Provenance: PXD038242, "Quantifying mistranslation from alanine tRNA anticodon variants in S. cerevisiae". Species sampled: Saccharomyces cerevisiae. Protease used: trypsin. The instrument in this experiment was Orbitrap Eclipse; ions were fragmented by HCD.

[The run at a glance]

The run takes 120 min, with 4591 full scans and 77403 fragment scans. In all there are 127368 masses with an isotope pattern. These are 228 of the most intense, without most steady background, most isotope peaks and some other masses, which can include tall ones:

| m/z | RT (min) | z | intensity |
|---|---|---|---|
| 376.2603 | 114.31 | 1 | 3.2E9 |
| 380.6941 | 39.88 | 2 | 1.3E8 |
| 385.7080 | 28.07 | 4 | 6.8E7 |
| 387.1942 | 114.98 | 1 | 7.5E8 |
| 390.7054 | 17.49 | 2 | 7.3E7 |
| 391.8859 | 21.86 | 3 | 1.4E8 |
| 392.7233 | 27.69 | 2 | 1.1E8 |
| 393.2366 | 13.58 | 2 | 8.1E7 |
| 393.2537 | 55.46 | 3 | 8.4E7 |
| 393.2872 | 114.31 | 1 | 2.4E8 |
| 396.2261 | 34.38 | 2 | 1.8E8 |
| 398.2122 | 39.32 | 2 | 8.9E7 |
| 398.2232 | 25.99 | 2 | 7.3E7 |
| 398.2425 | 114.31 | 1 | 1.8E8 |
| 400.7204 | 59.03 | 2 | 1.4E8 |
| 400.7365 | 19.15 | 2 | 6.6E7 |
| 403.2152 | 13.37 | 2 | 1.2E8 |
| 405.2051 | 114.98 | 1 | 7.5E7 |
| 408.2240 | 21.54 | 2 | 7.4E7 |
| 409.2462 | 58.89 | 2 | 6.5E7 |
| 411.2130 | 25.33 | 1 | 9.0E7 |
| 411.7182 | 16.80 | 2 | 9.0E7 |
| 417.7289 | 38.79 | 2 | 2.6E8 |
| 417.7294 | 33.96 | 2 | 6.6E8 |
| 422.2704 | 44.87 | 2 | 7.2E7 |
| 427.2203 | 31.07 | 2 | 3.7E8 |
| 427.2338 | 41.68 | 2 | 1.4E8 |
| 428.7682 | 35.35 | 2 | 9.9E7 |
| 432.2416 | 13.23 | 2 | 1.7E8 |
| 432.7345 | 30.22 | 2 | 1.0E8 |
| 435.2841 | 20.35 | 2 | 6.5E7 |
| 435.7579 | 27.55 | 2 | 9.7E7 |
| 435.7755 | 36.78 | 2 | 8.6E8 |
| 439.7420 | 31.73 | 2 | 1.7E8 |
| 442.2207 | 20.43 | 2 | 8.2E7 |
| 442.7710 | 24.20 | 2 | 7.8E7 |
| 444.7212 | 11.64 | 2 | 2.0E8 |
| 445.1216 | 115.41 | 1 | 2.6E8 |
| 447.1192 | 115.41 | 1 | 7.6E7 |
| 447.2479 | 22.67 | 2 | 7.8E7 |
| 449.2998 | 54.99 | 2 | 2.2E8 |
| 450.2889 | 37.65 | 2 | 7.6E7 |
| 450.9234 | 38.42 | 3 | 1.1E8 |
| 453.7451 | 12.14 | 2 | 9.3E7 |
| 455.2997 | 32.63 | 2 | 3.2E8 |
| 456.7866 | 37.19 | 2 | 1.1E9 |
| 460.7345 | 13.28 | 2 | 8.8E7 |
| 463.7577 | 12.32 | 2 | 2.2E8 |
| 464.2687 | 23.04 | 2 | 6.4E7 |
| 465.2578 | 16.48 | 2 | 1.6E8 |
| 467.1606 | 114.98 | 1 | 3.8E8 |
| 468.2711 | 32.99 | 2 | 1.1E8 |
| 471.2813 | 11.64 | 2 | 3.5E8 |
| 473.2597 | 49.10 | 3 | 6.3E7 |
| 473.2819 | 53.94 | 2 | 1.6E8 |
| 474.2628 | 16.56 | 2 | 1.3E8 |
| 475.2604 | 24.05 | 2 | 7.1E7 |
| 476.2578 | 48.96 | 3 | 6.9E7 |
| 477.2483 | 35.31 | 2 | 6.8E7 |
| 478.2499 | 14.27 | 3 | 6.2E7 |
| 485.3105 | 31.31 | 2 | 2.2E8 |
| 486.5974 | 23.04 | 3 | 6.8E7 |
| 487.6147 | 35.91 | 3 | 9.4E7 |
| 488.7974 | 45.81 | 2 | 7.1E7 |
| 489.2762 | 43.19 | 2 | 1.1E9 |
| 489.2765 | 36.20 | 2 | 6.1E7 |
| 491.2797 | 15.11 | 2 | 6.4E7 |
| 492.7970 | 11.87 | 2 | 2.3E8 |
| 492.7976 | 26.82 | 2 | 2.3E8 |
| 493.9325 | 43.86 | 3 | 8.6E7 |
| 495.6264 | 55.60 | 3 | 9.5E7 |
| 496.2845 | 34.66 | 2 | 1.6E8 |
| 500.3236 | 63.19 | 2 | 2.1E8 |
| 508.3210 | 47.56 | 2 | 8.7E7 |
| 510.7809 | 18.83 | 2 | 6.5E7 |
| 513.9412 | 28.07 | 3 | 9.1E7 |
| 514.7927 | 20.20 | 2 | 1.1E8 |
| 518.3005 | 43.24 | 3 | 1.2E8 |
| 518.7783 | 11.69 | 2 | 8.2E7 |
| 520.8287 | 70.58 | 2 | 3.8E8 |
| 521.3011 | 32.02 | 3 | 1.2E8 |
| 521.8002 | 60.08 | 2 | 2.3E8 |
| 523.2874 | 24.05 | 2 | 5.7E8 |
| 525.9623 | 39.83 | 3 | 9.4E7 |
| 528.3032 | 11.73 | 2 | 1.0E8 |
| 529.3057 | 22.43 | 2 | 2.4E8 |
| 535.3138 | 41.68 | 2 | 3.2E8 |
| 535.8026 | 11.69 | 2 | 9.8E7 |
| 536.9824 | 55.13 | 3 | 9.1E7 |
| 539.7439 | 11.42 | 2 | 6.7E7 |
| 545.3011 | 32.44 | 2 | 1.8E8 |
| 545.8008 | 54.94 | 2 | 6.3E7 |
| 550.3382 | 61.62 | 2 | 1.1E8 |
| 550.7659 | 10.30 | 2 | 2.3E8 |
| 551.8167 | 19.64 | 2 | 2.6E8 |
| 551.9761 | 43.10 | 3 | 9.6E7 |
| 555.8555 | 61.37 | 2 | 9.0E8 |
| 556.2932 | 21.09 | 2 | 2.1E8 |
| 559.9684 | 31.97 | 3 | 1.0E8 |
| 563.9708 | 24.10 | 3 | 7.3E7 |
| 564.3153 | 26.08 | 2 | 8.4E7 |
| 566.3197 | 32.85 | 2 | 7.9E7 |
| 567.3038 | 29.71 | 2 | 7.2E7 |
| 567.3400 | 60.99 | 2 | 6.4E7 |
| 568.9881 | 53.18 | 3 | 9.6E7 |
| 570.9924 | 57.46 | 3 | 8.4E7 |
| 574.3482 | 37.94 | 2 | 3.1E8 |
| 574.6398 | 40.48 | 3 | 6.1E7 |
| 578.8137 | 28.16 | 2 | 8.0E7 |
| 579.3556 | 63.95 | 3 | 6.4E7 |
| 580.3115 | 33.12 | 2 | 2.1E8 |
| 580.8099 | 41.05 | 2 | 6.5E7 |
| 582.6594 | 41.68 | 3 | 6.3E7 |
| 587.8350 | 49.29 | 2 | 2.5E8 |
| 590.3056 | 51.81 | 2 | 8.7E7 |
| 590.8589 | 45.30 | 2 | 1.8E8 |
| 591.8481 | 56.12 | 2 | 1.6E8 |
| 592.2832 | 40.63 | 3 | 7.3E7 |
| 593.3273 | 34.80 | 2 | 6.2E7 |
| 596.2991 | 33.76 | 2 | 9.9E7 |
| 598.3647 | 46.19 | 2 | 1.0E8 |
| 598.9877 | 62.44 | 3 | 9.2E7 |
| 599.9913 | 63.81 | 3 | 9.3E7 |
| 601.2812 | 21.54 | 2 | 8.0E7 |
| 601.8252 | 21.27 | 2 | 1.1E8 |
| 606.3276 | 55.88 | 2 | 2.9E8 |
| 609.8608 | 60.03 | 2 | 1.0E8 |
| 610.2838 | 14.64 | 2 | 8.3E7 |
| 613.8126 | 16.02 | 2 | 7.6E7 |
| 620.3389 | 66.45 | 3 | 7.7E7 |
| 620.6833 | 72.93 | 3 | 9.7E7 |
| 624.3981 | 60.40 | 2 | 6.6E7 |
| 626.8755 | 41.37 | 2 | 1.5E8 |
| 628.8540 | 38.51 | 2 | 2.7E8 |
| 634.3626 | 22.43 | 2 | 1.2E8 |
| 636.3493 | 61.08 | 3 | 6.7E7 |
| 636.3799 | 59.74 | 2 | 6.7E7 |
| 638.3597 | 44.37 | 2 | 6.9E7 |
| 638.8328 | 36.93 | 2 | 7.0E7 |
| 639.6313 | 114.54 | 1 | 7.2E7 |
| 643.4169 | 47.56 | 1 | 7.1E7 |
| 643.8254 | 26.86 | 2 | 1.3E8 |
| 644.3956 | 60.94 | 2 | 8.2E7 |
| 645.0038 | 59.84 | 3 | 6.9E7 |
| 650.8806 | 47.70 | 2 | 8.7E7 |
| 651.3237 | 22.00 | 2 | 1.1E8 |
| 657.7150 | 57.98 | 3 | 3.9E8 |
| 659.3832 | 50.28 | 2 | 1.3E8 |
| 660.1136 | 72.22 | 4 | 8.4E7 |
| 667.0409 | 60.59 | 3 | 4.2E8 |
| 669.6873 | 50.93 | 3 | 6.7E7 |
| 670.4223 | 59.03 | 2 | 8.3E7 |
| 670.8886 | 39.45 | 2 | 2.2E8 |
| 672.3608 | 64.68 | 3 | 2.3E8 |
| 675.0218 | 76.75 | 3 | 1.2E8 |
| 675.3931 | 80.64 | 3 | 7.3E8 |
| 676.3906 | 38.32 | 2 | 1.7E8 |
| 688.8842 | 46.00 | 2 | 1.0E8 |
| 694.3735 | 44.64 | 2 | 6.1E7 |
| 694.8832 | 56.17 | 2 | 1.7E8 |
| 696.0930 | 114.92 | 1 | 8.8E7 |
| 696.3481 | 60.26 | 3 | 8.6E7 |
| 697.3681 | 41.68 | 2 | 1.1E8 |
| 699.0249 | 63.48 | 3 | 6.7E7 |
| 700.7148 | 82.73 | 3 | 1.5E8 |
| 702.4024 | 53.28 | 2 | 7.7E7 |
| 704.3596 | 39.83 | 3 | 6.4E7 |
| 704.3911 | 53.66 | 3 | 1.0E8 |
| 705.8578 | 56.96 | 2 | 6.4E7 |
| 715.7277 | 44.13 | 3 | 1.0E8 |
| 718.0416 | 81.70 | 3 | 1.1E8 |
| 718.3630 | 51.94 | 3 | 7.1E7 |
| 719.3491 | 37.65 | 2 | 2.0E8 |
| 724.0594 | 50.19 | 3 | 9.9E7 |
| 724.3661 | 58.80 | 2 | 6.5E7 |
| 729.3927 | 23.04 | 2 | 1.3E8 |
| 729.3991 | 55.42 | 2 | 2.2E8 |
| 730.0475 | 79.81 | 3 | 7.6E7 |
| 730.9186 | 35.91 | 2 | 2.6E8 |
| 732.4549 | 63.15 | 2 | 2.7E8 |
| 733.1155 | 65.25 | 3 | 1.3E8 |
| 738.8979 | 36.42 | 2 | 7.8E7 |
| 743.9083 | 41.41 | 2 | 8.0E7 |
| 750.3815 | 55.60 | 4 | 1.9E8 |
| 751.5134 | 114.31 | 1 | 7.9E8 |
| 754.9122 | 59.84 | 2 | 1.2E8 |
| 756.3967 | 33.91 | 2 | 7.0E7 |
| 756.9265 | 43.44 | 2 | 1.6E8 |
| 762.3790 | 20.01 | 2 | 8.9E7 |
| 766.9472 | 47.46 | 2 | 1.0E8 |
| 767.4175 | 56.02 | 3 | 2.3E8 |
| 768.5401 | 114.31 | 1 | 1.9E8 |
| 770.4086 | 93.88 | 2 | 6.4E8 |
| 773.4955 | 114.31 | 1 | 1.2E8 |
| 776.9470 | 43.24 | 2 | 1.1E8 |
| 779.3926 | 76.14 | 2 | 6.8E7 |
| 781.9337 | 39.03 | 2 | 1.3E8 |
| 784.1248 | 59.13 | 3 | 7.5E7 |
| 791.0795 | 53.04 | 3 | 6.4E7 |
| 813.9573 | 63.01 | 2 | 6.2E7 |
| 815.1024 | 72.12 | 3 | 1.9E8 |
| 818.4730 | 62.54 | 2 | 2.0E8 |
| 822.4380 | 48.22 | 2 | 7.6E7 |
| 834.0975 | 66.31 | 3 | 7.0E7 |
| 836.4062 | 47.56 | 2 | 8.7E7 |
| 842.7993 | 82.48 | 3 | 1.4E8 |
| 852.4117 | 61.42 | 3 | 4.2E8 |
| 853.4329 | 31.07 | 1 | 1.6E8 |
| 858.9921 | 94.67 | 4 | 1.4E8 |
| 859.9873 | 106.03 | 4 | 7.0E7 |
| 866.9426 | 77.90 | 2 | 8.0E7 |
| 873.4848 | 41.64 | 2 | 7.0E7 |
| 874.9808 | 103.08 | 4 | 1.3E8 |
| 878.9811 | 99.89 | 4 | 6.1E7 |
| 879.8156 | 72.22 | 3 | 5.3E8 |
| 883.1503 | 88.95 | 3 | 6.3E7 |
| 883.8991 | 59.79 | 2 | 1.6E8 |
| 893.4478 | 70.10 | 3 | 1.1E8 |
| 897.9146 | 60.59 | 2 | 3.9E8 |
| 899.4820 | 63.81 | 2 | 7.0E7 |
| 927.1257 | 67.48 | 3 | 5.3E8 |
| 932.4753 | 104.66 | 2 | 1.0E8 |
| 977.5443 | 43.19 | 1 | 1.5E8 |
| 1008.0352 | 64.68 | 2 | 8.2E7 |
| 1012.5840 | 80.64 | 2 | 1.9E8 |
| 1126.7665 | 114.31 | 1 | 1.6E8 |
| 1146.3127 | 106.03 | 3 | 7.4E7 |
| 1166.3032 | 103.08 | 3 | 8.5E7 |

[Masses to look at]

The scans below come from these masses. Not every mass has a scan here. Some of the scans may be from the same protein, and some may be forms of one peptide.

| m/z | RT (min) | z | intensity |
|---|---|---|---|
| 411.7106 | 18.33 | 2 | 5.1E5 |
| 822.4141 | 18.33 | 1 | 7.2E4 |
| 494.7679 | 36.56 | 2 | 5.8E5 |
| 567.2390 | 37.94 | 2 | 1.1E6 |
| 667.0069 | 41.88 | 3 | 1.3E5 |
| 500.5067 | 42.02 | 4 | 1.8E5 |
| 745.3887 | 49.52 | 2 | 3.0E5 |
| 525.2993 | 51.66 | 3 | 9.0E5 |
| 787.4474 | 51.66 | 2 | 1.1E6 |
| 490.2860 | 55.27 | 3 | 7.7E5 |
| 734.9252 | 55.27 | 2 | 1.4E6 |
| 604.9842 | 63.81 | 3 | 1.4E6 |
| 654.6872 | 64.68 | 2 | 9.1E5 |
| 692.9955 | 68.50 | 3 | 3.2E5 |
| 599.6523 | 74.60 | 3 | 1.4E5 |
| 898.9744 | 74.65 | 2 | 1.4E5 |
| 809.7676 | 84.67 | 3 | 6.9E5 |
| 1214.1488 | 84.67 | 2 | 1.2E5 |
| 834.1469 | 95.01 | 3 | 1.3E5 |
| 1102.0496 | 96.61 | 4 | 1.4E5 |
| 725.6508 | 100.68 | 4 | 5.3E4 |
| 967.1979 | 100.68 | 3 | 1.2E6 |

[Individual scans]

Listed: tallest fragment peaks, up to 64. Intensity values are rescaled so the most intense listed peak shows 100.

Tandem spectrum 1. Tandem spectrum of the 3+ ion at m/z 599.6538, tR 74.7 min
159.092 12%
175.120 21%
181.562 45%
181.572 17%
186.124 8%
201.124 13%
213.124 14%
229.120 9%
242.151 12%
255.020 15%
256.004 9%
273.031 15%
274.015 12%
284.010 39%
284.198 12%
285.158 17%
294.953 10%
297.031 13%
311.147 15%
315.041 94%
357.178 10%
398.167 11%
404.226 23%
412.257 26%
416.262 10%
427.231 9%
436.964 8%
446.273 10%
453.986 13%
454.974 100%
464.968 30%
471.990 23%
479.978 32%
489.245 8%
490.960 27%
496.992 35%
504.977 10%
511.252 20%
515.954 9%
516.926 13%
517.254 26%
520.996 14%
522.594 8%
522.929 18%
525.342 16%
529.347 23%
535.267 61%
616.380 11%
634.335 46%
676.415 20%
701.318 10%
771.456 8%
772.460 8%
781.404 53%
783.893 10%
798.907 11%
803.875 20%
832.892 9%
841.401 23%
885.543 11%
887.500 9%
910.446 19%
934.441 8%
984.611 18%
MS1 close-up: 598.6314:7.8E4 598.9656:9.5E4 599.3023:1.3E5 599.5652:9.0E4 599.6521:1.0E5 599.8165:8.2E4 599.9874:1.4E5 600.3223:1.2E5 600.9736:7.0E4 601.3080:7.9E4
Best match: AK(ac)K(ac)ITNFEFVMTGAR [fairly confident]
Marked peaks: 175.120 -> y1, 242.151 -> b2, 404.226 -> y4, 412.257 -> b3, 517.254 -> y5-H2O, 525.342 -> b4, 535.267 -> y5, 634.335 -> y6, 781.404 -> y7, 887.500 -> b7, 910.446 -> y8

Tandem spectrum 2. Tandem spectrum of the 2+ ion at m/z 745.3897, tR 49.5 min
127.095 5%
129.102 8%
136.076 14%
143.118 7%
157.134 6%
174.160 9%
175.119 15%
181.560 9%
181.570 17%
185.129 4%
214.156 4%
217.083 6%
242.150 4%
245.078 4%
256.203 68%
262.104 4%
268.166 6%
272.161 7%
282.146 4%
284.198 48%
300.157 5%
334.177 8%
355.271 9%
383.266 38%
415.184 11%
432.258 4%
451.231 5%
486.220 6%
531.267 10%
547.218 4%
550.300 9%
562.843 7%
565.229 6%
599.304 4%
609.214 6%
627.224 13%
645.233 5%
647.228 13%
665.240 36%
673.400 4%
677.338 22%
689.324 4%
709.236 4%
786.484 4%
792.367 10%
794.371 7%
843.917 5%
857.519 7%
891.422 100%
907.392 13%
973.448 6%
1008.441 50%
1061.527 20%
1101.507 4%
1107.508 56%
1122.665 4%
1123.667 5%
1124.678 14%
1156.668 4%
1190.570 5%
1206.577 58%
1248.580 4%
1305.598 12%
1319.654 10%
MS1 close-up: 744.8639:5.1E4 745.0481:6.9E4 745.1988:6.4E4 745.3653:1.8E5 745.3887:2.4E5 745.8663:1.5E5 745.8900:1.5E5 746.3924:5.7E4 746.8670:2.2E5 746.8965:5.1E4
Best match: K(ac)LVVTDDGTAWSR [confident]
Marked peaks: 143.118 -> a1, 175.119 -> y1, 217.083 -> internal TD, 256.203 -> a2, 284.198 -> b2, 355.271 -> a3, 383.266 -> b3, 677.338 -> y6, 792.367 -> y7, 907.392 -> y8, 1008.441 -> y9, 1107.508 -> y10, 1206.577 -> y11, 1319.654 -> y12

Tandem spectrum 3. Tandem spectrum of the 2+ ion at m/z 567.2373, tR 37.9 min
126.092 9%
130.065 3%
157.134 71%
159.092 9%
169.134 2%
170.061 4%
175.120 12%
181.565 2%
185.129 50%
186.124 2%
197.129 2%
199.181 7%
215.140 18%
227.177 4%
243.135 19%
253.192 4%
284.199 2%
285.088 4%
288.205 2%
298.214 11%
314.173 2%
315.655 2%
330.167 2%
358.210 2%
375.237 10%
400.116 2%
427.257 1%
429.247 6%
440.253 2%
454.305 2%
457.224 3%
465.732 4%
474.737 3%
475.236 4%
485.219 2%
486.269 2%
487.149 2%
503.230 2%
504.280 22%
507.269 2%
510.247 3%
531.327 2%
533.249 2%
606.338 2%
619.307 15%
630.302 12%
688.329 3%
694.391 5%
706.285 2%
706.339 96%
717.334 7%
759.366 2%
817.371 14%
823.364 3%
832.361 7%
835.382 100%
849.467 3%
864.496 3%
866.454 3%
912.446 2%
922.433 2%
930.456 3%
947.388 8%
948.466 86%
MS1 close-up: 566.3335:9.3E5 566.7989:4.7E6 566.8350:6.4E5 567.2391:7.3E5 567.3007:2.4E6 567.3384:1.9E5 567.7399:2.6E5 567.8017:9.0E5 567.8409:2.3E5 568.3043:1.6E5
Best match: WDDSPGWDR [fairly confident]
Marked peaks: 159.092 -> imm. W, 175.120 -> y1, 315.655 -> y5 2+, 533.249 -> y4, 630.302 -> y5, 717.334 -> y6, 832.361 -> y7, 947.388 -> y8
Probably mixed in: ALLESDESLR (2+, m/z 566.80): 185.129 -> b2, 288.205 -> y2, 298.214 -> b3, 375.237 -> y3, 427.257 -> b4, 504.280 -> y4, 619.307 -> y5, 706.339 -> y6, 835.382 -> y7, 948.466 -> y8

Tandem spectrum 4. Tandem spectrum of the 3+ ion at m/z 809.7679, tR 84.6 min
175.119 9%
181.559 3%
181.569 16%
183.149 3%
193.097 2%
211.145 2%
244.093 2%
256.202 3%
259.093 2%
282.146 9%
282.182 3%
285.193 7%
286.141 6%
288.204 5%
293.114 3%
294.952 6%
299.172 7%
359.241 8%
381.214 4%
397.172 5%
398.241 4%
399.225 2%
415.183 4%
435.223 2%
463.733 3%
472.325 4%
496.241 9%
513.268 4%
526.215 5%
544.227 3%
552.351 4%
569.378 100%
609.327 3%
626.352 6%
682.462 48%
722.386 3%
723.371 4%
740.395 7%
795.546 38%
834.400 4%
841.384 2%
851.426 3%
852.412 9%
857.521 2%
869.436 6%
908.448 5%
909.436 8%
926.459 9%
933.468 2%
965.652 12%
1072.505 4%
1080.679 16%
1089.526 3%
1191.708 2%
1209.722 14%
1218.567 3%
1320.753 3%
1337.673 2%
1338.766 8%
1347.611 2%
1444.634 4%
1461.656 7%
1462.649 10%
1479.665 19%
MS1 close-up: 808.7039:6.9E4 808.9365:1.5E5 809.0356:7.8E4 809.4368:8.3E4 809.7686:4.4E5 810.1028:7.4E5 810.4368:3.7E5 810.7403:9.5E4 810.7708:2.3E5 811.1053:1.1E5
Best match: QK(ac)VDLNEGYEEDK(ac)LLPLALR [fairly confident]
Marked peaks: 175.119 -> y1, 183.149 -> internal LP-CO, 211.145 -> internal LP, 244.093 -> internal NE, 259.093 -> internal EE, 282.146 -> b2-NH3, 282.182 -> internal PLA, 285.193 -> y5 2+, 286.141 -> internal DK(ac), 288.204 -> y2, 293.114 -> internal YE, 299.172 -> b2, 359.241 -> y3, 381.214 -> b3-NH3, 397.172 -> internal EDK(ac)-H2O, 398.241 -> b3, 399.225 -> internal DK(ac)L, 415.183 -> internal EDK(ac), 435.223 -> b7 2+, 463.733 -> b8 2+, 472.325 -> y4, 496.241 -> b4-NH3, 513.268 -> b4, 544.227 -> internal EEDK(ac), 552.351 -> y5-NH3, 569.378 -> y5, 609.327 -> b5-NH3, 626.352 -> b5, 682.462 -> y6, 722.386 -> b6-H2O, 723.371 -> b6-NH3, 740.395 -> b6, 795.546 -> y7, 851.426 -> b7-H2O, 852.412 -> b7-NH3, 869.436 -> b7, 908.448 -> b8-H2O, 909.436 -> b8-NH3, 926.459 -> b8, 965.652 -> y8, 1072.505 -> b9-NH3, 1080.679 -> y9, 1089.526 -> b9, 1191.708 -> y10-H2O, 1209.722 -> y10, 1218.567 -> b10, 1320.753 -> y11-H2O, 1338.766 -> y11, 1347.611 -> b11, 1444.634 -> b12-H2O, 1462.649 -> b12

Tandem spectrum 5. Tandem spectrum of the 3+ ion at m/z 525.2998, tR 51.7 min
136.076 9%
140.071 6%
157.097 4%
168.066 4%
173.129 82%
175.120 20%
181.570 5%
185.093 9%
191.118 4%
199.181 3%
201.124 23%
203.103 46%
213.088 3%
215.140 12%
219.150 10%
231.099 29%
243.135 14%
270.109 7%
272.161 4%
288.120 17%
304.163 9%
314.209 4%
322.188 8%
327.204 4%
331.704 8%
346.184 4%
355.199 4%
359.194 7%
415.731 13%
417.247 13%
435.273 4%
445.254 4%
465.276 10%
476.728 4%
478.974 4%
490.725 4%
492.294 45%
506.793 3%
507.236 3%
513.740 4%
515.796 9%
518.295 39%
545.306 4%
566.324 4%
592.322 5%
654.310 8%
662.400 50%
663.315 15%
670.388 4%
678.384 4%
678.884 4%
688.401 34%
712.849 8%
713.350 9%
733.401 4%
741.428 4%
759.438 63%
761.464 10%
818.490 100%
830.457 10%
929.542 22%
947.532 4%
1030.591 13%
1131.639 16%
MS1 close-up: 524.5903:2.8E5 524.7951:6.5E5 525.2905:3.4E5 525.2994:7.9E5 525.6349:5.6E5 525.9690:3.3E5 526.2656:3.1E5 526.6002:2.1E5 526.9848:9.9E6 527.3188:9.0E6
Best match: SIIETTK(ac)AK(ac)TIER [fairly confident]
Marked peaks: 173.129 -> a2, 175.120 -> y1, 185.093 -> internal TT-H2O, 201.124 -> b2, 203.103 -> internal TT, 213.088 -> internal ET-H2O, 215.140 -> internal TI, 231.099 -> internal ET, 243.135 -> internal IE, 272.161 -> internal TK(ac), 304.163 -> y2, 314.209 -> b3, 417.247 -> y3, 465.276 -> y7 2+, 506.793 -> y8-H2O 2+, 515.796 -> y8 2+, 518.295 -> y4, 566.324 -> y9 2+, 670.388 -> y5-H2O, 678.384 -> y11-H2O 2+, 678.884 -> y11-H2O 2+ isotope, 688.401 -> y5, 741.428 -> y6-H2O, 759.438 -> y6, 929.542 -> y7, 1030.591 -> y8, 1131.639 -> y9

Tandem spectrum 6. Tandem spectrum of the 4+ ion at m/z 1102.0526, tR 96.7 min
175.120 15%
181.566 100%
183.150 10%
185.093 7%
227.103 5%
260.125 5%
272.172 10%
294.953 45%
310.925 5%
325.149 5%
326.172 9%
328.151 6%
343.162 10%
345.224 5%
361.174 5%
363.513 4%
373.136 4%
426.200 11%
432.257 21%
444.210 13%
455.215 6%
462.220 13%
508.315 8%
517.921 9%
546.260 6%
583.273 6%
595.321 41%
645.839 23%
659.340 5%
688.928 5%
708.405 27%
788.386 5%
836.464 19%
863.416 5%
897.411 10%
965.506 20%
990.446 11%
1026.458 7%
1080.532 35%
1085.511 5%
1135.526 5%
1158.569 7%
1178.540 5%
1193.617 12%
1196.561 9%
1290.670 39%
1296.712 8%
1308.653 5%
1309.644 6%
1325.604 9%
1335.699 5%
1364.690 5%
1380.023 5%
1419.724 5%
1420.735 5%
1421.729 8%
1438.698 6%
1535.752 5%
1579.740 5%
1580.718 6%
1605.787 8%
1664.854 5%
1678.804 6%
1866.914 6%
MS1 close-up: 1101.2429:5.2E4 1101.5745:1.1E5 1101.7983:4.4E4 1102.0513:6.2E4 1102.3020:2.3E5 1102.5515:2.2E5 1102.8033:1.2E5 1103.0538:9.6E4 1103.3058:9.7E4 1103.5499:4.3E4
Best match: TTSATPETFALESDLLLEK(ac)PHFESIADEPLDEQIYSK(ac)R [doubtful]
Marked peaks: 175.120 -> y1, 185.093 -> b2-H2O, 227.103 -> internal PE, 260.125 -> internal TSA, 326.172 -> internal PLD, 328.151 -> internal TPE, 343.162 -> b4-H2O, 345.224 -> y2, 361.174 -> b4, 373.136 -> internal DEQ, 432.257 -> y3, 444.210 -> b5-H2O, 455.215 -> internal DEPL, 462.220 -> b5, 546.260 -> internal PETFA, 583.273 -> internal PLDEQ, 595.321 -> y4, 645.839 -> y10 2+, 659.340 -> internal PETFAL, 708.405 -> y5, 836.464 -> y6, 965.506 -> y7, 1080.532 -> y8, 1158.569 -> y19 2+, 1193.617 -> y9, 1290.670 -> y10, 1364.690 -> y22 2+, 1419.724 -> y11, 1420.735 -> y11 isotope, 1605.787 -> y13

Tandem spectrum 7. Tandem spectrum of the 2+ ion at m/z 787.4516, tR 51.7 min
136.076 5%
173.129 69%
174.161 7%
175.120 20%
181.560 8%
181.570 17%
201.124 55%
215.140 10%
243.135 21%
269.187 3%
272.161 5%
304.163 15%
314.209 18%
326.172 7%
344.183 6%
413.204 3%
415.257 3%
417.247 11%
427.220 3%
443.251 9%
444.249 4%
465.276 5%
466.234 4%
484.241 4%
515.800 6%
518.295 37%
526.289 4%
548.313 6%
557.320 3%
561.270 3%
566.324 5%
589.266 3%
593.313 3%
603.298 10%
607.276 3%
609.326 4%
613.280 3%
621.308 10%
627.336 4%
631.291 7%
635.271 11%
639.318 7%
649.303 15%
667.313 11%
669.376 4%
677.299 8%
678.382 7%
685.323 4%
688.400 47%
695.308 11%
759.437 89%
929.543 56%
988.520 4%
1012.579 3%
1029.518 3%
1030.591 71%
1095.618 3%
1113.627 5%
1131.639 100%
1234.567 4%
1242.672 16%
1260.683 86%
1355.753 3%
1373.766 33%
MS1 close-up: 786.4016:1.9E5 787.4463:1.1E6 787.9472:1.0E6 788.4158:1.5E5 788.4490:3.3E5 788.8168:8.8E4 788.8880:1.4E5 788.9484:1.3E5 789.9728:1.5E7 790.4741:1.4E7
Same neutral mass as scan 5, in a different charge state and at about the same time. The peaks in common include scan 5's y5, y6, y7, y7 2+, y8, y8 2+, y9 and y9 2+.
Best match: SIIETTK(ac)AK(ac)TIER [fairly confident]
Marked peaks: 173.129 -> a2, 175.120 -> y1, 201.124 -> b2, 215.140 -> internal TI, 243.135 -> internal IE, 272.161 -> internal TK(ac), 304.163 -> y2, 314.209 -> b3, 326.172 -> internal IET-H2O, 344.183 -> internal IET, 415.257 -> a4, 417.247 -> y3, 443.251 -> b4, 444.249 -> internal TTK(ac)A, 465.276 -> y7 2+, 515.800 -> y8 2+, 518.295 -> y4, 526.289 -> b5-H2O, 557.320 -> y9-H2O 2+, 566.324 -> y9 2+, 627.336 -> b6-H2O, 678.382 -> y11-H2O 2+, 688.400 -> y5, 759.437 -> y6, 929.543 -> y7, 1012.579 -> y8-H2O, 1030.591 -> y8, 1113.627 -> y9-H2O, 1131.639 -> y9, 1242.672 -> y10-H2O, 1260.683 -> y10, 1355.753 -> y11-H2O, 1373.766 -> y11

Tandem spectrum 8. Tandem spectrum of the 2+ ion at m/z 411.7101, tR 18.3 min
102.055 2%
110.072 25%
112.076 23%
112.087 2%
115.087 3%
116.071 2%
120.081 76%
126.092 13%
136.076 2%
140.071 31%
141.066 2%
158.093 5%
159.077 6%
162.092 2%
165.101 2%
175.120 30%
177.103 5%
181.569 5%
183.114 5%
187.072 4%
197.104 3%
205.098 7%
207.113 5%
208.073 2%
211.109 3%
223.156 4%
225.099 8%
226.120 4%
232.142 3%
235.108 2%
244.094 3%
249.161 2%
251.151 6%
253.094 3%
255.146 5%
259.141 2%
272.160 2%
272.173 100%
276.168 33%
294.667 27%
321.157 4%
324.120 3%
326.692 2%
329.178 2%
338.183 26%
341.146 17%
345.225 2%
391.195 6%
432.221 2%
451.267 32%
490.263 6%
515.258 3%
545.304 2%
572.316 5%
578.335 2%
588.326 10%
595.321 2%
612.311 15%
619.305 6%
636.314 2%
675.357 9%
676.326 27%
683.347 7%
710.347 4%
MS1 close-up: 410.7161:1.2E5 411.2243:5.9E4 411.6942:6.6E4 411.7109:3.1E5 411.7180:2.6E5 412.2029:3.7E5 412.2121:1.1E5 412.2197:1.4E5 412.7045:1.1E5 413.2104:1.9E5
Best match: (ac)-PAPQDPR [confident]
Marked peaks: 112.076 -> a1, 112.087 -> imm. R-NH3, 140.071 -> b1, 158.093 -> y1-NH3, 175.120 -> y1, 183.114 -> a2, 211.109 -> b2, 255.146 -> y2-NH3, 272.173 -> y2, 341.146 -> internal PQD, 515.258 -> y4, 612.311 -> y5, 683.347 -> y6
Probably mixed in: FGEVDTR (2+, m/z 412.20): 205.098 -> b2, 276.168 -> y2, 391.195 -> y3, 490.263 -> y4, 619.305 -> y5, 676.326 -> y6

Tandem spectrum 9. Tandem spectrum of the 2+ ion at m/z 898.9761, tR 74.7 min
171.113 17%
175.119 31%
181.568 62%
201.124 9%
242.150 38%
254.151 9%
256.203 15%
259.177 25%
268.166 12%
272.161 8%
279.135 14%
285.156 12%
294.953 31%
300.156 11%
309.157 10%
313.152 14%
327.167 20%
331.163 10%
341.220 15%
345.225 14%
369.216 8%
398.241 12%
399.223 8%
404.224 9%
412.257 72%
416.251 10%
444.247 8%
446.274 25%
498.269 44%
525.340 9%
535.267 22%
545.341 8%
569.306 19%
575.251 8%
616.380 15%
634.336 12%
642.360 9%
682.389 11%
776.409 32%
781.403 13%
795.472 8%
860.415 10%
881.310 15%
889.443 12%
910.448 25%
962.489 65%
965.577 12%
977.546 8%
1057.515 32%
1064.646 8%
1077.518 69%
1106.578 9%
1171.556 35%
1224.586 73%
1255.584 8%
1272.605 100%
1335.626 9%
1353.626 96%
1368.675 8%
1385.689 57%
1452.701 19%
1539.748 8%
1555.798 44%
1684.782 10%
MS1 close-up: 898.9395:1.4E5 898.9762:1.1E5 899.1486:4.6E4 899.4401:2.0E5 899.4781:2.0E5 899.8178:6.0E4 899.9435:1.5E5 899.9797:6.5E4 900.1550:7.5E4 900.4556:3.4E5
The same neutral mass as scan 1, in a different charge state and at about the same time. Recurring here: that scan's b3, b4, y1, y4, y5, y6, y7 and y8.
Best match: AK(ac)K(ac)ITNFEFVMTGAR [fairly confident]
Marked peaks: 175.119 -> y1, 242.150 -> b2, 404.224 -> y4, 412.257 -> b3, 525.340 -> b4, 535.267 -> y5, 634.336 -> y6, 781.403 -> y7, 910.448 -> y8, 1057.515 -> y9, 1171.556 -> y10, 1255.584 -> y11-NH3, 1272.605 -> y11, 1368.675 -> y12-NH3, 1385.689 -> y12, 1555.798 -> y13

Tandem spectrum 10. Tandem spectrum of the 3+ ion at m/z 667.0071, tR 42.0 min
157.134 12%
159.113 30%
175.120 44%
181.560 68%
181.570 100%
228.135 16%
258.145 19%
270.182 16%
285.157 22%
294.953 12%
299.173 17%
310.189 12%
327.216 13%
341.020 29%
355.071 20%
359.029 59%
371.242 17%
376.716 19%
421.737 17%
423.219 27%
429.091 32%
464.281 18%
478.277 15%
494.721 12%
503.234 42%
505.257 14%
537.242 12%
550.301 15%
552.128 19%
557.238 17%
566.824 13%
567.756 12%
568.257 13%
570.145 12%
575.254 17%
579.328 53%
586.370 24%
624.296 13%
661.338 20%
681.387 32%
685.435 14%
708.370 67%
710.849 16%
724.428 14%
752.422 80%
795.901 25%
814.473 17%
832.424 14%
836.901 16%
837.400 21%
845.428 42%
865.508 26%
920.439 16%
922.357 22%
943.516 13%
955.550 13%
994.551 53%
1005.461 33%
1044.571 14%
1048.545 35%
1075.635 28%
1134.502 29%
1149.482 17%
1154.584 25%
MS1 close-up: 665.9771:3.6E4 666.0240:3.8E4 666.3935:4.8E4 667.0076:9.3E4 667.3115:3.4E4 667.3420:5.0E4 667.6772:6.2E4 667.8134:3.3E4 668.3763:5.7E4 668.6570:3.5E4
Best match: K(ac)RPWAALEC(cam)HEK(ac)AYR [fairly confident]
Marked peaks: 175.120 -> y1, 310.189 -> b2-NH3, 327.216 -> b2, 376.716 -> b6 2+, 423.219 -> y6 2+, 494.721 -> y7-NH3 2+, 503.234 -> y7 2+, 567.756 -> y8 2+, 568.257 -> y8 2+ isotope, 579.328 -> y4, 624.296 -> y9 2+, 661.338 -> parent-NH3 3+, 681.387 -> b5, 708.370 -> y5, 710.849 -> b11 2+, 724.428 -> a6, 752.422 -> b6, 795.901 -> b12 2+, 836.901 -> y13 2+, 837.400 -> y13 2+ isotope, 845.428 -> y6, 865.508 -> b7, 994.551 -> b8, 1005.461 -> y7, 1134.502 -> y8, 1154.584 -> b9

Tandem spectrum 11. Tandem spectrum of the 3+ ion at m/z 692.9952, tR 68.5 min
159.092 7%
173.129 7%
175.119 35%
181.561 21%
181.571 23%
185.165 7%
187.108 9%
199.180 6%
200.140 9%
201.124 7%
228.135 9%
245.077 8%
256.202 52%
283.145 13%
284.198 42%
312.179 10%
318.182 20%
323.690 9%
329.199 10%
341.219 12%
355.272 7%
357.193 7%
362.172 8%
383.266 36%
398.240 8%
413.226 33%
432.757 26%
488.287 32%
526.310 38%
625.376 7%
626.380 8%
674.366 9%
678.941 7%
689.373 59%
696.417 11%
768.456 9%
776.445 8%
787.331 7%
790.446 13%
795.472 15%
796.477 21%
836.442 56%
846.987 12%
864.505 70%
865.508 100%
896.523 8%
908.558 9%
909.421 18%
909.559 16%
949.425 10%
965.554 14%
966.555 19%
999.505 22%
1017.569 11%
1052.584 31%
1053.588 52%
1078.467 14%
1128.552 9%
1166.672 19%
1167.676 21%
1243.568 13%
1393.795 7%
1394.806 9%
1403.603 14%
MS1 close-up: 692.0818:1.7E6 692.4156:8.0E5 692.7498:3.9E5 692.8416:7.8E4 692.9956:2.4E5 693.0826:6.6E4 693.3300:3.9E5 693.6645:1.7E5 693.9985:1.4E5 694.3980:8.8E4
Best match: FK(ac)K(ac)WC(cam)DEYFYITHR [tentative]; else (ac)-FKK(ac)WC(cam)DEYFYITHR [doubtful]
The fragments leave the site open.
Marked peaks for the leading candidate: 159.092 -> imm. W, 175.119 -> y1, 312.179 -> y2, 318.182 -> b2, 413.226 -> y3, 488.287 -> b3, 526.310 -> y4, 674.366 -> b4, 689.373 -> y5, 836.442 -> y6, 949.425 -> b6, 999.505 -> y7, 1078.467 -> b7, 1128.552 -> y8, 1243.568 -> y9, 1403.603 -> y10

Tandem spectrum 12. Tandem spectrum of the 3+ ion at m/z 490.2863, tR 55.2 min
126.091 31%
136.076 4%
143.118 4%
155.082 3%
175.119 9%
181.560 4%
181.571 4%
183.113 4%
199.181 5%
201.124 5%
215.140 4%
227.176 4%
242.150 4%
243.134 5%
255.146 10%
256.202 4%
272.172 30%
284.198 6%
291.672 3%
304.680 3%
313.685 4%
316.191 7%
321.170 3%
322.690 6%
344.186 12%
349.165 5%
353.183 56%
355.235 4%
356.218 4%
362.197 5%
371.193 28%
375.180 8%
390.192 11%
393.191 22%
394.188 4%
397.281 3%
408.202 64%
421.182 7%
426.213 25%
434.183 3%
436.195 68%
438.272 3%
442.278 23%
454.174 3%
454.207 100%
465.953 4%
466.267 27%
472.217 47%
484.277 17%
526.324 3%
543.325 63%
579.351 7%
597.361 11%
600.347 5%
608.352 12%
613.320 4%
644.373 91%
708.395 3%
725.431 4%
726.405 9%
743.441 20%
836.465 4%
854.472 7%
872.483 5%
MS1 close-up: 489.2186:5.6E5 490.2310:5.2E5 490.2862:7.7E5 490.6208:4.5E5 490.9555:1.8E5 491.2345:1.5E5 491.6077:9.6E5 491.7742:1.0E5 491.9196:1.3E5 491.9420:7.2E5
Best match: EAK(ac)LLEVTTK(ac)PR [fairly confident]
Marked peaks: 126.091 -> imm. K(ac)-NH3, 143.118 -> imm. K(ac), 175.119 -> y1, 183.113 -> internal VT-H2O, 199.181 -> internal LL-CO, 201.124 -> internal VT, 215.140 -> internal LE-CO, 227.176 -> internal LL, 242.150 -> internal AK(ac), 243.134 -> internal LE, 255.146 -> y2-NH3, 256.202 -> internal K(ac)L-CO, 272.172 -> y2, 284.198 -> internal K(ac)L, 313.685 -> y5-H2O 2+, 322.690 -> y5 2+, 353.183 -> b3-H2O, 355.235 -> internal AK(ac)L, 356.218 -> internal LLE, 371.193 -> b3, 397.281 -> internal K(ac)LL, 442.278 -> y3, 466.267 -> b4-H2O, 484.277 -> b4, 526.324 -> internal K(ac)LLE, 543.325 -> y4, 579.351 -> b5-H2O, 597.361 -> b5, 644.373 -> y5, 708.395 -> b6-H2O, 725.431 -> y6-H2O, 726.405 -> b6, 743.441 -> y6, 854.472 -> y7-H2O, 872.483 -> y7

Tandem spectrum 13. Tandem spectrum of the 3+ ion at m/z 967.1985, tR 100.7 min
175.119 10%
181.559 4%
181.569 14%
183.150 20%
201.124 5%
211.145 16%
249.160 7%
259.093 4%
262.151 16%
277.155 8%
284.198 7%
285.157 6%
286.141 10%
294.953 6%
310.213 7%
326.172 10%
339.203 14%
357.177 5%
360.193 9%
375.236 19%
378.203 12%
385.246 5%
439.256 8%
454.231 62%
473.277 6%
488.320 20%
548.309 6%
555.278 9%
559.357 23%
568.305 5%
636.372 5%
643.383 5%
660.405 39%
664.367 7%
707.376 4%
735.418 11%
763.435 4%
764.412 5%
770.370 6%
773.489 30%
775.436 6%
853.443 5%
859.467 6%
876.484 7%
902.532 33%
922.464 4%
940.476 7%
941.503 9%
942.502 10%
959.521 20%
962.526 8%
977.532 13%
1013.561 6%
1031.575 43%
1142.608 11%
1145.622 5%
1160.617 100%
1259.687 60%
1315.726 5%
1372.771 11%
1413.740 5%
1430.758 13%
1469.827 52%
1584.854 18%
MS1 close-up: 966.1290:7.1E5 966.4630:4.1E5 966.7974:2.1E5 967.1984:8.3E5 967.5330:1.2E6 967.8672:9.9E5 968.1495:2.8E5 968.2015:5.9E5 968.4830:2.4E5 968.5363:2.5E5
Best match: LYTIK(ac)NTTPAK(ac)DPLVEEELTALLSR [fairly confident]
Marked peaks: 175.119 -> y1, 183.150 -> internal PL-CO, 201.124 -> internal LS, 211.145 -> internal PL, 249.160 -> a2, 259.093 -> internal EE, 262.151 -> y2, 277.155 -> b2, 284.198 -> internal IK(ac), 285.157 -> internal K(ac)N, 286.141 -> internal K(ac)D, 310.213 -> internal PLV, 326.172 -> internal DPL, 339.203 -> internal PAK(ac), 357.177 -> internal AK(ac)D, 360.193 -> b3-H2O, 375.236 -> y3, 378.203 -> b3, 385.246 -> internal TIK(ac), 439.256 -> internal PLVE, 454.231 -> internal PAK(ac)D, 473.277 -> b4-H2O, 488.320 -> y4, 548.309 -> internal YTIK(ac), 559.357 -> y5, 643.383 -> b5-H2O, 660.405 -> y6, 664.367 -> internal PAK(ac)DPL, 735.418 -> y13 2+, 764.412 -> b13 2+, 773.489 -> y7, 775.436 -> b6, 876.484 -> b7, 902.532 -> y8, 959.521 -> b8-H2O, 977.532 -> b8, 1013.561 -> y9-H2O, 1031.575 -> y9, 1142.608 -> y10-H2O, 1145.622 -> b10, 1160.617 -> y10, 1259.687 -> y11, 1315.726 -> b11, 1372.771 -> y12, 1413.740 -> b12-NH3, 1430.758 -> b12, 1469.827 -> y13, 1584.854 -> y14

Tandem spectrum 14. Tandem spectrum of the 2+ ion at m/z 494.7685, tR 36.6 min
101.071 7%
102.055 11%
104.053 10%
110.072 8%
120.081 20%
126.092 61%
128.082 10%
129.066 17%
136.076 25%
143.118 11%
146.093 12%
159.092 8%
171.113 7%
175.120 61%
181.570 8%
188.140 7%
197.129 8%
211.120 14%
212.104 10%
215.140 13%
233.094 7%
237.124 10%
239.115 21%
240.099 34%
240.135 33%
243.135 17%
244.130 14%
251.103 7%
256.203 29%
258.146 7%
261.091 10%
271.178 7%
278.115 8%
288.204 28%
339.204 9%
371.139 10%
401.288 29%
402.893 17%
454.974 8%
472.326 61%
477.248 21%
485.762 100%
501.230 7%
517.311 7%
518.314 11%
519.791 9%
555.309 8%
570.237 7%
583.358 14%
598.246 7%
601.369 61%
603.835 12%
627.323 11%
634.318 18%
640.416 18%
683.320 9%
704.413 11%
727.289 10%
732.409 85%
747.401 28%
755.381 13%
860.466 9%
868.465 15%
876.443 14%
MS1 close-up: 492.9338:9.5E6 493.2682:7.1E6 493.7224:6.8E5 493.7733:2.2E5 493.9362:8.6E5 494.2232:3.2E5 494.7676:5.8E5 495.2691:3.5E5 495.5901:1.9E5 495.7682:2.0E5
Best match: QQMEALIR [confident]
Marked peaks: 101.071 -> a1, 102.055 -> imm. E, 104.053 -> imm. M, 175.120 -> y1, 233.094 -> internal ME-CO, 239.115 -> b2-H2O, 240.099 -> b2-NH3, 261.091 -> internal ME, 271.178 -> y2-NH3, 288.204 -> y2, 371.139 -> b3-NH3, 401.288 -> y3, 472.326 -> y4, 485.762 -> parent-H2O 2+, 570.237 -> b5-H2O, 583.358 -> y5-H2O, 601.369 -> y5, 683.320 -> b6-H2O, 732.409 -> y6, 860.466 -> y7

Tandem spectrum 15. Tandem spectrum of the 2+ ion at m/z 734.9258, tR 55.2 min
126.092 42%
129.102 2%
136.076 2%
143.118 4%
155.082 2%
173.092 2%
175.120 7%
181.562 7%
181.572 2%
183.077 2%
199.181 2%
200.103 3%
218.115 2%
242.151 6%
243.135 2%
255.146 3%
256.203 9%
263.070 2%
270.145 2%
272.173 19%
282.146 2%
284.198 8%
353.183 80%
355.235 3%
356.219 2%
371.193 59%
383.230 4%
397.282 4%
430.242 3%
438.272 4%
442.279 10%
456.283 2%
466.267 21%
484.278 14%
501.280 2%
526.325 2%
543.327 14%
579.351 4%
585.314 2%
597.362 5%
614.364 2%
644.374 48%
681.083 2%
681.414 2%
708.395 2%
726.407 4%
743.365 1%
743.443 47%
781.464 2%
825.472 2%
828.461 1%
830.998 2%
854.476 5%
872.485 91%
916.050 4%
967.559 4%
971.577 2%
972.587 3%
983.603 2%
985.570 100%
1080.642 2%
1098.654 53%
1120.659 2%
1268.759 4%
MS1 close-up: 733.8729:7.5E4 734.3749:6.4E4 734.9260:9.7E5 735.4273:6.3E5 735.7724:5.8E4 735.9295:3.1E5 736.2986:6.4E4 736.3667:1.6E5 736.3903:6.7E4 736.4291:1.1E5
The same neutral mass as scan 12, at another charge and at about the same time. The peaks in common include that scan's b6, y1, y2, y3, y4, y5, y6 and y7.
Best match: EAK(ac)LLEVTTK(ac)PR [fairly confident]
Marked peaks: 126.092 -> imm. K(ac)-NH3, 143.118 -> imm. K(ac), 173.092 -> a2, 175.120 -> y1, 183.077 -> b2-H2O, 242.151 -> internal AK(ac), 243.135 -> internal LE, 255.146 -> y2-NH3, 256.203 -> internal K(ac)L-CO, 272.173 -> y2, 284.198 -> internal K(ac)L, 353.183 -> b3-H2O, 355.235 -> internal AK(ac)L, 356.219 -> internal LLE, 371.193 -> b3, 397.282 -> internal K(ac)LL, 442.279 -> y3, 456.283 -> a4, 466.267 -> b4-H2O, 484.278 -> b4, 526.325 -> internal K(ac)LLE, 543.327 -> y4, 579.351 -> b5-H2O, 597.362 -> b5, 644.374 -> y5, 708.395 -> b6-H2O, 726.407 -> b6, 743.443 -> y6, 825.472 -> b7, 854.476 -> y7-H2O, 872.485 -> y7, 967.559 -> y8-H2O, 985.570 -> y8, 1080.642 -> y9-H2O, 1098.654 -> y9, 1268.759 -> y10

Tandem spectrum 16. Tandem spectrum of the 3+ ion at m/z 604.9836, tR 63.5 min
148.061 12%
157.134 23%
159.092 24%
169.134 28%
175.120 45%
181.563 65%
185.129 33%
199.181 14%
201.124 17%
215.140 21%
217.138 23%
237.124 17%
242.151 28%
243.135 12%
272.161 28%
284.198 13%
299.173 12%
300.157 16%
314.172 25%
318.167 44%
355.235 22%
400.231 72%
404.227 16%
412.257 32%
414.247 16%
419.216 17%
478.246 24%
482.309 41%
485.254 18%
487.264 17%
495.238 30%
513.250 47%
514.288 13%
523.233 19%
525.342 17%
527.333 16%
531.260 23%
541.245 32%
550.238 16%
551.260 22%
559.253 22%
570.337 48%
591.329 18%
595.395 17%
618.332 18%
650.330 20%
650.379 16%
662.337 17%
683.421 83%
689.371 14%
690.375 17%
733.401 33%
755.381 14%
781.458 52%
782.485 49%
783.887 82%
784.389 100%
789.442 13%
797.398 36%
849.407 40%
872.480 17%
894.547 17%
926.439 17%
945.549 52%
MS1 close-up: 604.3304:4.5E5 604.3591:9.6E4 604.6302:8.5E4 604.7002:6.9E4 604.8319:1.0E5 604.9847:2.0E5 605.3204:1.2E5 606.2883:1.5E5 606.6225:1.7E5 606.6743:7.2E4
Relative to scan 1, this peptide measures about 15.99 Da heavier. The peaks in common include that scan's b2, b3, b4, y1 and y4. Moved by the same mass: scan 1's y5 to 551.260, y6 to 650.330, y7 to 797.398, y8 to 926.439.
Best match: AK(ac)K(ac)ITNFEFVM(ox)TGAR [fairly confident]
Marked peaks: 175.120 -> y1, 242.151 -> b2, 404.227 -> y4, 412.257 -> b3, 487.264 -> y5-CH4SO, 525.342 -> b4, 551.260 -> y5, 650.330 -> y6, 733.401 -> y7-CH4SO, 784.389 -> b13 2+, 797.398 -> y7, 926.439 -> y8

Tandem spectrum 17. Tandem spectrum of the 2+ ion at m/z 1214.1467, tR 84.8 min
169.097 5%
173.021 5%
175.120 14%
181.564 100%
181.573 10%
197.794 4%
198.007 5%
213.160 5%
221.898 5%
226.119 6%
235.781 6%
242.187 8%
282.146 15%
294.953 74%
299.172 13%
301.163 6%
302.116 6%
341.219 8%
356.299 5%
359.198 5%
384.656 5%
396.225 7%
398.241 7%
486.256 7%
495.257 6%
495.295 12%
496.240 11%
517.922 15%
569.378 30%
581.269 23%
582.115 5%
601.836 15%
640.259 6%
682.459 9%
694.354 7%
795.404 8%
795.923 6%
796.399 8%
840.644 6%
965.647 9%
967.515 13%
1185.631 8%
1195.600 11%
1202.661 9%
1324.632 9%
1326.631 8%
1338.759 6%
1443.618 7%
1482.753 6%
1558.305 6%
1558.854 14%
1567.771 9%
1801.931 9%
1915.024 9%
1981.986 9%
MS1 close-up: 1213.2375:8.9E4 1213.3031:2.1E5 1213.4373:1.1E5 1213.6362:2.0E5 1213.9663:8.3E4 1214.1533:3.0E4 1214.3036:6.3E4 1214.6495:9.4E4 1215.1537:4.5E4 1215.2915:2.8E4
Same neutral mass as scan 4, in a different charge state and at about the same time. The peaks in common include that scan's b2, b3, y1, y5, y6, y8 and y11.
Best match: QK(ac)VDLNEGYEEDK(ac)LLPLALR [fairly confident]
Marked peaks: 175.120 -> y1, 282.146 -> b2-NH3, 299.172 -> b2, 398.241 -> b3, 495.257 -> b4-H2O, 496.240 -> b4-NH3, 569.378 -> y5, 682.459 -> y6, 965.647 -> y8, 1338.759 -> y11, 1558.854 -> y13, 1801.931 -> y15, 1915.024 -> y16

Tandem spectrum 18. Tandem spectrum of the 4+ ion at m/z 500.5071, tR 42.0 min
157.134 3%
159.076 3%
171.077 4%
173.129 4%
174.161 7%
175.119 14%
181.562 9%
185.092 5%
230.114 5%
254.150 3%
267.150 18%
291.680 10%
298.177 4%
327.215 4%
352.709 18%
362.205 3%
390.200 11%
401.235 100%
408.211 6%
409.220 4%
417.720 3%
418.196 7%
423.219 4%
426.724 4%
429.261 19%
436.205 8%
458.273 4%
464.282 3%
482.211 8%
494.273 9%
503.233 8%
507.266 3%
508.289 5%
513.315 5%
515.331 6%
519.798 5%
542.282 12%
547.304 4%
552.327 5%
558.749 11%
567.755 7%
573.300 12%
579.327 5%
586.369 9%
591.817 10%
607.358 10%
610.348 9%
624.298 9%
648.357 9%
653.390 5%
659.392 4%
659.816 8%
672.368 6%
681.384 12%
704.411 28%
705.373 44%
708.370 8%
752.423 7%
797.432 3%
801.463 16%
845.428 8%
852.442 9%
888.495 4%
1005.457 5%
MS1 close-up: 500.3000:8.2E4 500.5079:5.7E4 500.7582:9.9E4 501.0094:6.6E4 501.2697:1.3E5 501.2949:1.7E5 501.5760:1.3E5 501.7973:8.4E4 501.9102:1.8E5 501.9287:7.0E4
Same neutral mass as scan 10, in a different charge state and at about the same time. Recurring here: scan 10's y4, y5, y6, y6 2+, y7, y7 2+, y8 2+ and y9 2+.
Best match: K(ac)RPWAALEC(cam)HEK(ac)AYR [fairly confident]
Marked peaks: 175.119 -> y1, 327.215 -> b2, 409.220 -> y3, 423.219 -> y6 2+, 503.233 -> y7 2+, 558.749 -> y8-H2O 2+, 567.755 -> y8 2+, 579.327 -> y4, 610.348 -> b4, 624.298 -> y9 2+, 653.390 -> a5, 659.816 -> y10 2+, 681.384 -> b5, 708.370 -> y5, 752.423 -> b6, 845.428 -> y6, 1005.457 -> y7

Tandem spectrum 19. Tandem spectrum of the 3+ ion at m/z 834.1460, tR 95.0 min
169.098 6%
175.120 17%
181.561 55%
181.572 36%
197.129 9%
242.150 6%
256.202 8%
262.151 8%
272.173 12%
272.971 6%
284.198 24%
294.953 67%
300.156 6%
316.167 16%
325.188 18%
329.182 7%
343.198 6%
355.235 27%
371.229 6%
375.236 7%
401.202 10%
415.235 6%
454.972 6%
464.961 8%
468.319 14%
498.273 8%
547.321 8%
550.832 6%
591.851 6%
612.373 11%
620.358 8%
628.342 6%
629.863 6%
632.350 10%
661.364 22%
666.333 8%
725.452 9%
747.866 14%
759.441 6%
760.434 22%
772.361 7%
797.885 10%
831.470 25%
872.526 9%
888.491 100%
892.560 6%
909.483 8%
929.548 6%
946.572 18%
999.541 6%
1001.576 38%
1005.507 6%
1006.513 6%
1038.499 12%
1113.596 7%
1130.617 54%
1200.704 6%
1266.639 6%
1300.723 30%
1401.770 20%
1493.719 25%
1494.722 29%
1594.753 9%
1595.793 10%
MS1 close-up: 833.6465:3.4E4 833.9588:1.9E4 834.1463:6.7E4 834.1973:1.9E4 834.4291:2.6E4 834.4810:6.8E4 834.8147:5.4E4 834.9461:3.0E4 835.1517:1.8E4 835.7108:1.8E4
Best match: LK(ac)AISGLFGK(ac)TGIEIGAVNTALSR [fairly confident]
Marked peaks: 175.120 -> y1, 242.150 -> internal K(ac)A, 256.202 -> a2, 262.151 -> y2, 284.198 -> b2, 300.156 -> internal GIE, 329.182 -> internal GK(ac)T, 355.235 -> b3, 371.229 -> internal ISGL, 375.236 -> y3, 401.202 -> internal TGIE, 468.319 -> b4, 547.321 -> y5, 591.851 -> b11-H2O 2+, 612.373 -> b6, 620.358 -> b12-H2O 2+, 661.364 -> y6, 725.452 -> b7, 760.434 -> y7, 831.470 -> y8, 872.526 -> b8, 888.491 -> y9, 929.548 -> b9, 1001.576 -> y10, 1113.596 -> y11-NH3, 1130.617 -> y11, 1200.704 -> b11, 1300.723 -> y13, 1401.770 -> y14

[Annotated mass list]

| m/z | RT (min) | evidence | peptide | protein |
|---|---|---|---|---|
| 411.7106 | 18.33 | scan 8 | (ac)-PAPQDPR | HEM13 |
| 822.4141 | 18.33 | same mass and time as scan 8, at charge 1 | (ac)-PAPQDPR | HEM13 |
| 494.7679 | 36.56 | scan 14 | QQMEALIR | HEM13 |
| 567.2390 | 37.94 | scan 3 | WDDSPGWDR | EMW1 |
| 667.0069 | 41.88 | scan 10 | K(ac)RPWAALEC(cam)HEK(ac)AYR | EMW1 |
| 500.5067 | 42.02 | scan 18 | K(ac)RPWAALEC(cam)HEK(ac)AYR | EMW1 |
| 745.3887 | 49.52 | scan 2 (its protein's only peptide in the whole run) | K(ac)LVVTDDGTAWSR | MIC12 (rests on one peptide) |
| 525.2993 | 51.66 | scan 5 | SIIETTK(ac)AK(ac)TIER | EMW1 |
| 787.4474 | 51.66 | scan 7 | SIIETTK(ac)AK(ac)TIER | EMW1 |
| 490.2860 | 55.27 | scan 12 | EAK(ac)LLEVTTK(ac)PR | HEM13 |
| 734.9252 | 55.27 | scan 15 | EAK(ac)LLEVTTK(ac)PR | HEM13 |
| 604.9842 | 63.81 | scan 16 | AK(ac)K(ac)ITNFEFVM(ox)TGAR | EMW1 |
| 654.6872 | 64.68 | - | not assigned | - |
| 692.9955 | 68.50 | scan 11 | FK(ac)K(ac)WC(cam)DEYFYITHR (uncertain) | HEM13, if the peptide is right |
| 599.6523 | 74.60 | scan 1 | AK(ac)K(ac)ITNFEFVMTGAR | EMW1 |
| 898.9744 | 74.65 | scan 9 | AK(ac)K(ac)ITNFEFVMTGAR | EMW1 |
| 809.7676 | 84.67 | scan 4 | QK(ac)VDLNEGYEEDK(ac)LLPLALR | EMW1 |
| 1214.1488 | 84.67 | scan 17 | QK(ac)VDLNEGYEEDK(ac)LLPLALR | EMW1 |
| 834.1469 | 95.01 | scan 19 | LK(ac)AISGLFGK(ac)TGIEIGAVNTALSR | EMW1 |
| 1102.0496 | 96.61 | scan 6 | TTSATPETFALESDLLLEK(ac)PHFESIADEPLDEQIYSK(ac)R (only a guess) | EMW1, if the peptide is right |
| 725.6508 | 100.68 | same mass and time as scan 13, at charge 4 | LYTIK(ac)NTTPAK(ac)DPLVEEELTALLSR | EMW1 |
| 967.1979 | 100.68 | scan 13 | LYTIK(ac)NTTPAK(ac)DPLVEEELTALLSR | EMW1 |

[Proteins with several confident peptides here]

- Scans 1, 3, 4, 5, 7, 9, 10, 13, 16, 17, 18 and 19: 7 peptides of Essential for maintenance of the cell wall protein 1 (EMW1, P42842). These scans cover residues 109-132, 276-290, 358-377, 408-432, 453-465, 806-820 and 888-896 of its 904 residues. Scan 6 may belong here too.
- Scans 8, 12, 14 and 15: 3 peptides of Oxygen-dependent coproporphyrinogen-III oxidase (HEM13, P11353). These scans cover residues 2-8, 14-21 and 313-324 of its 328 residues. Scan 11 may belong here too.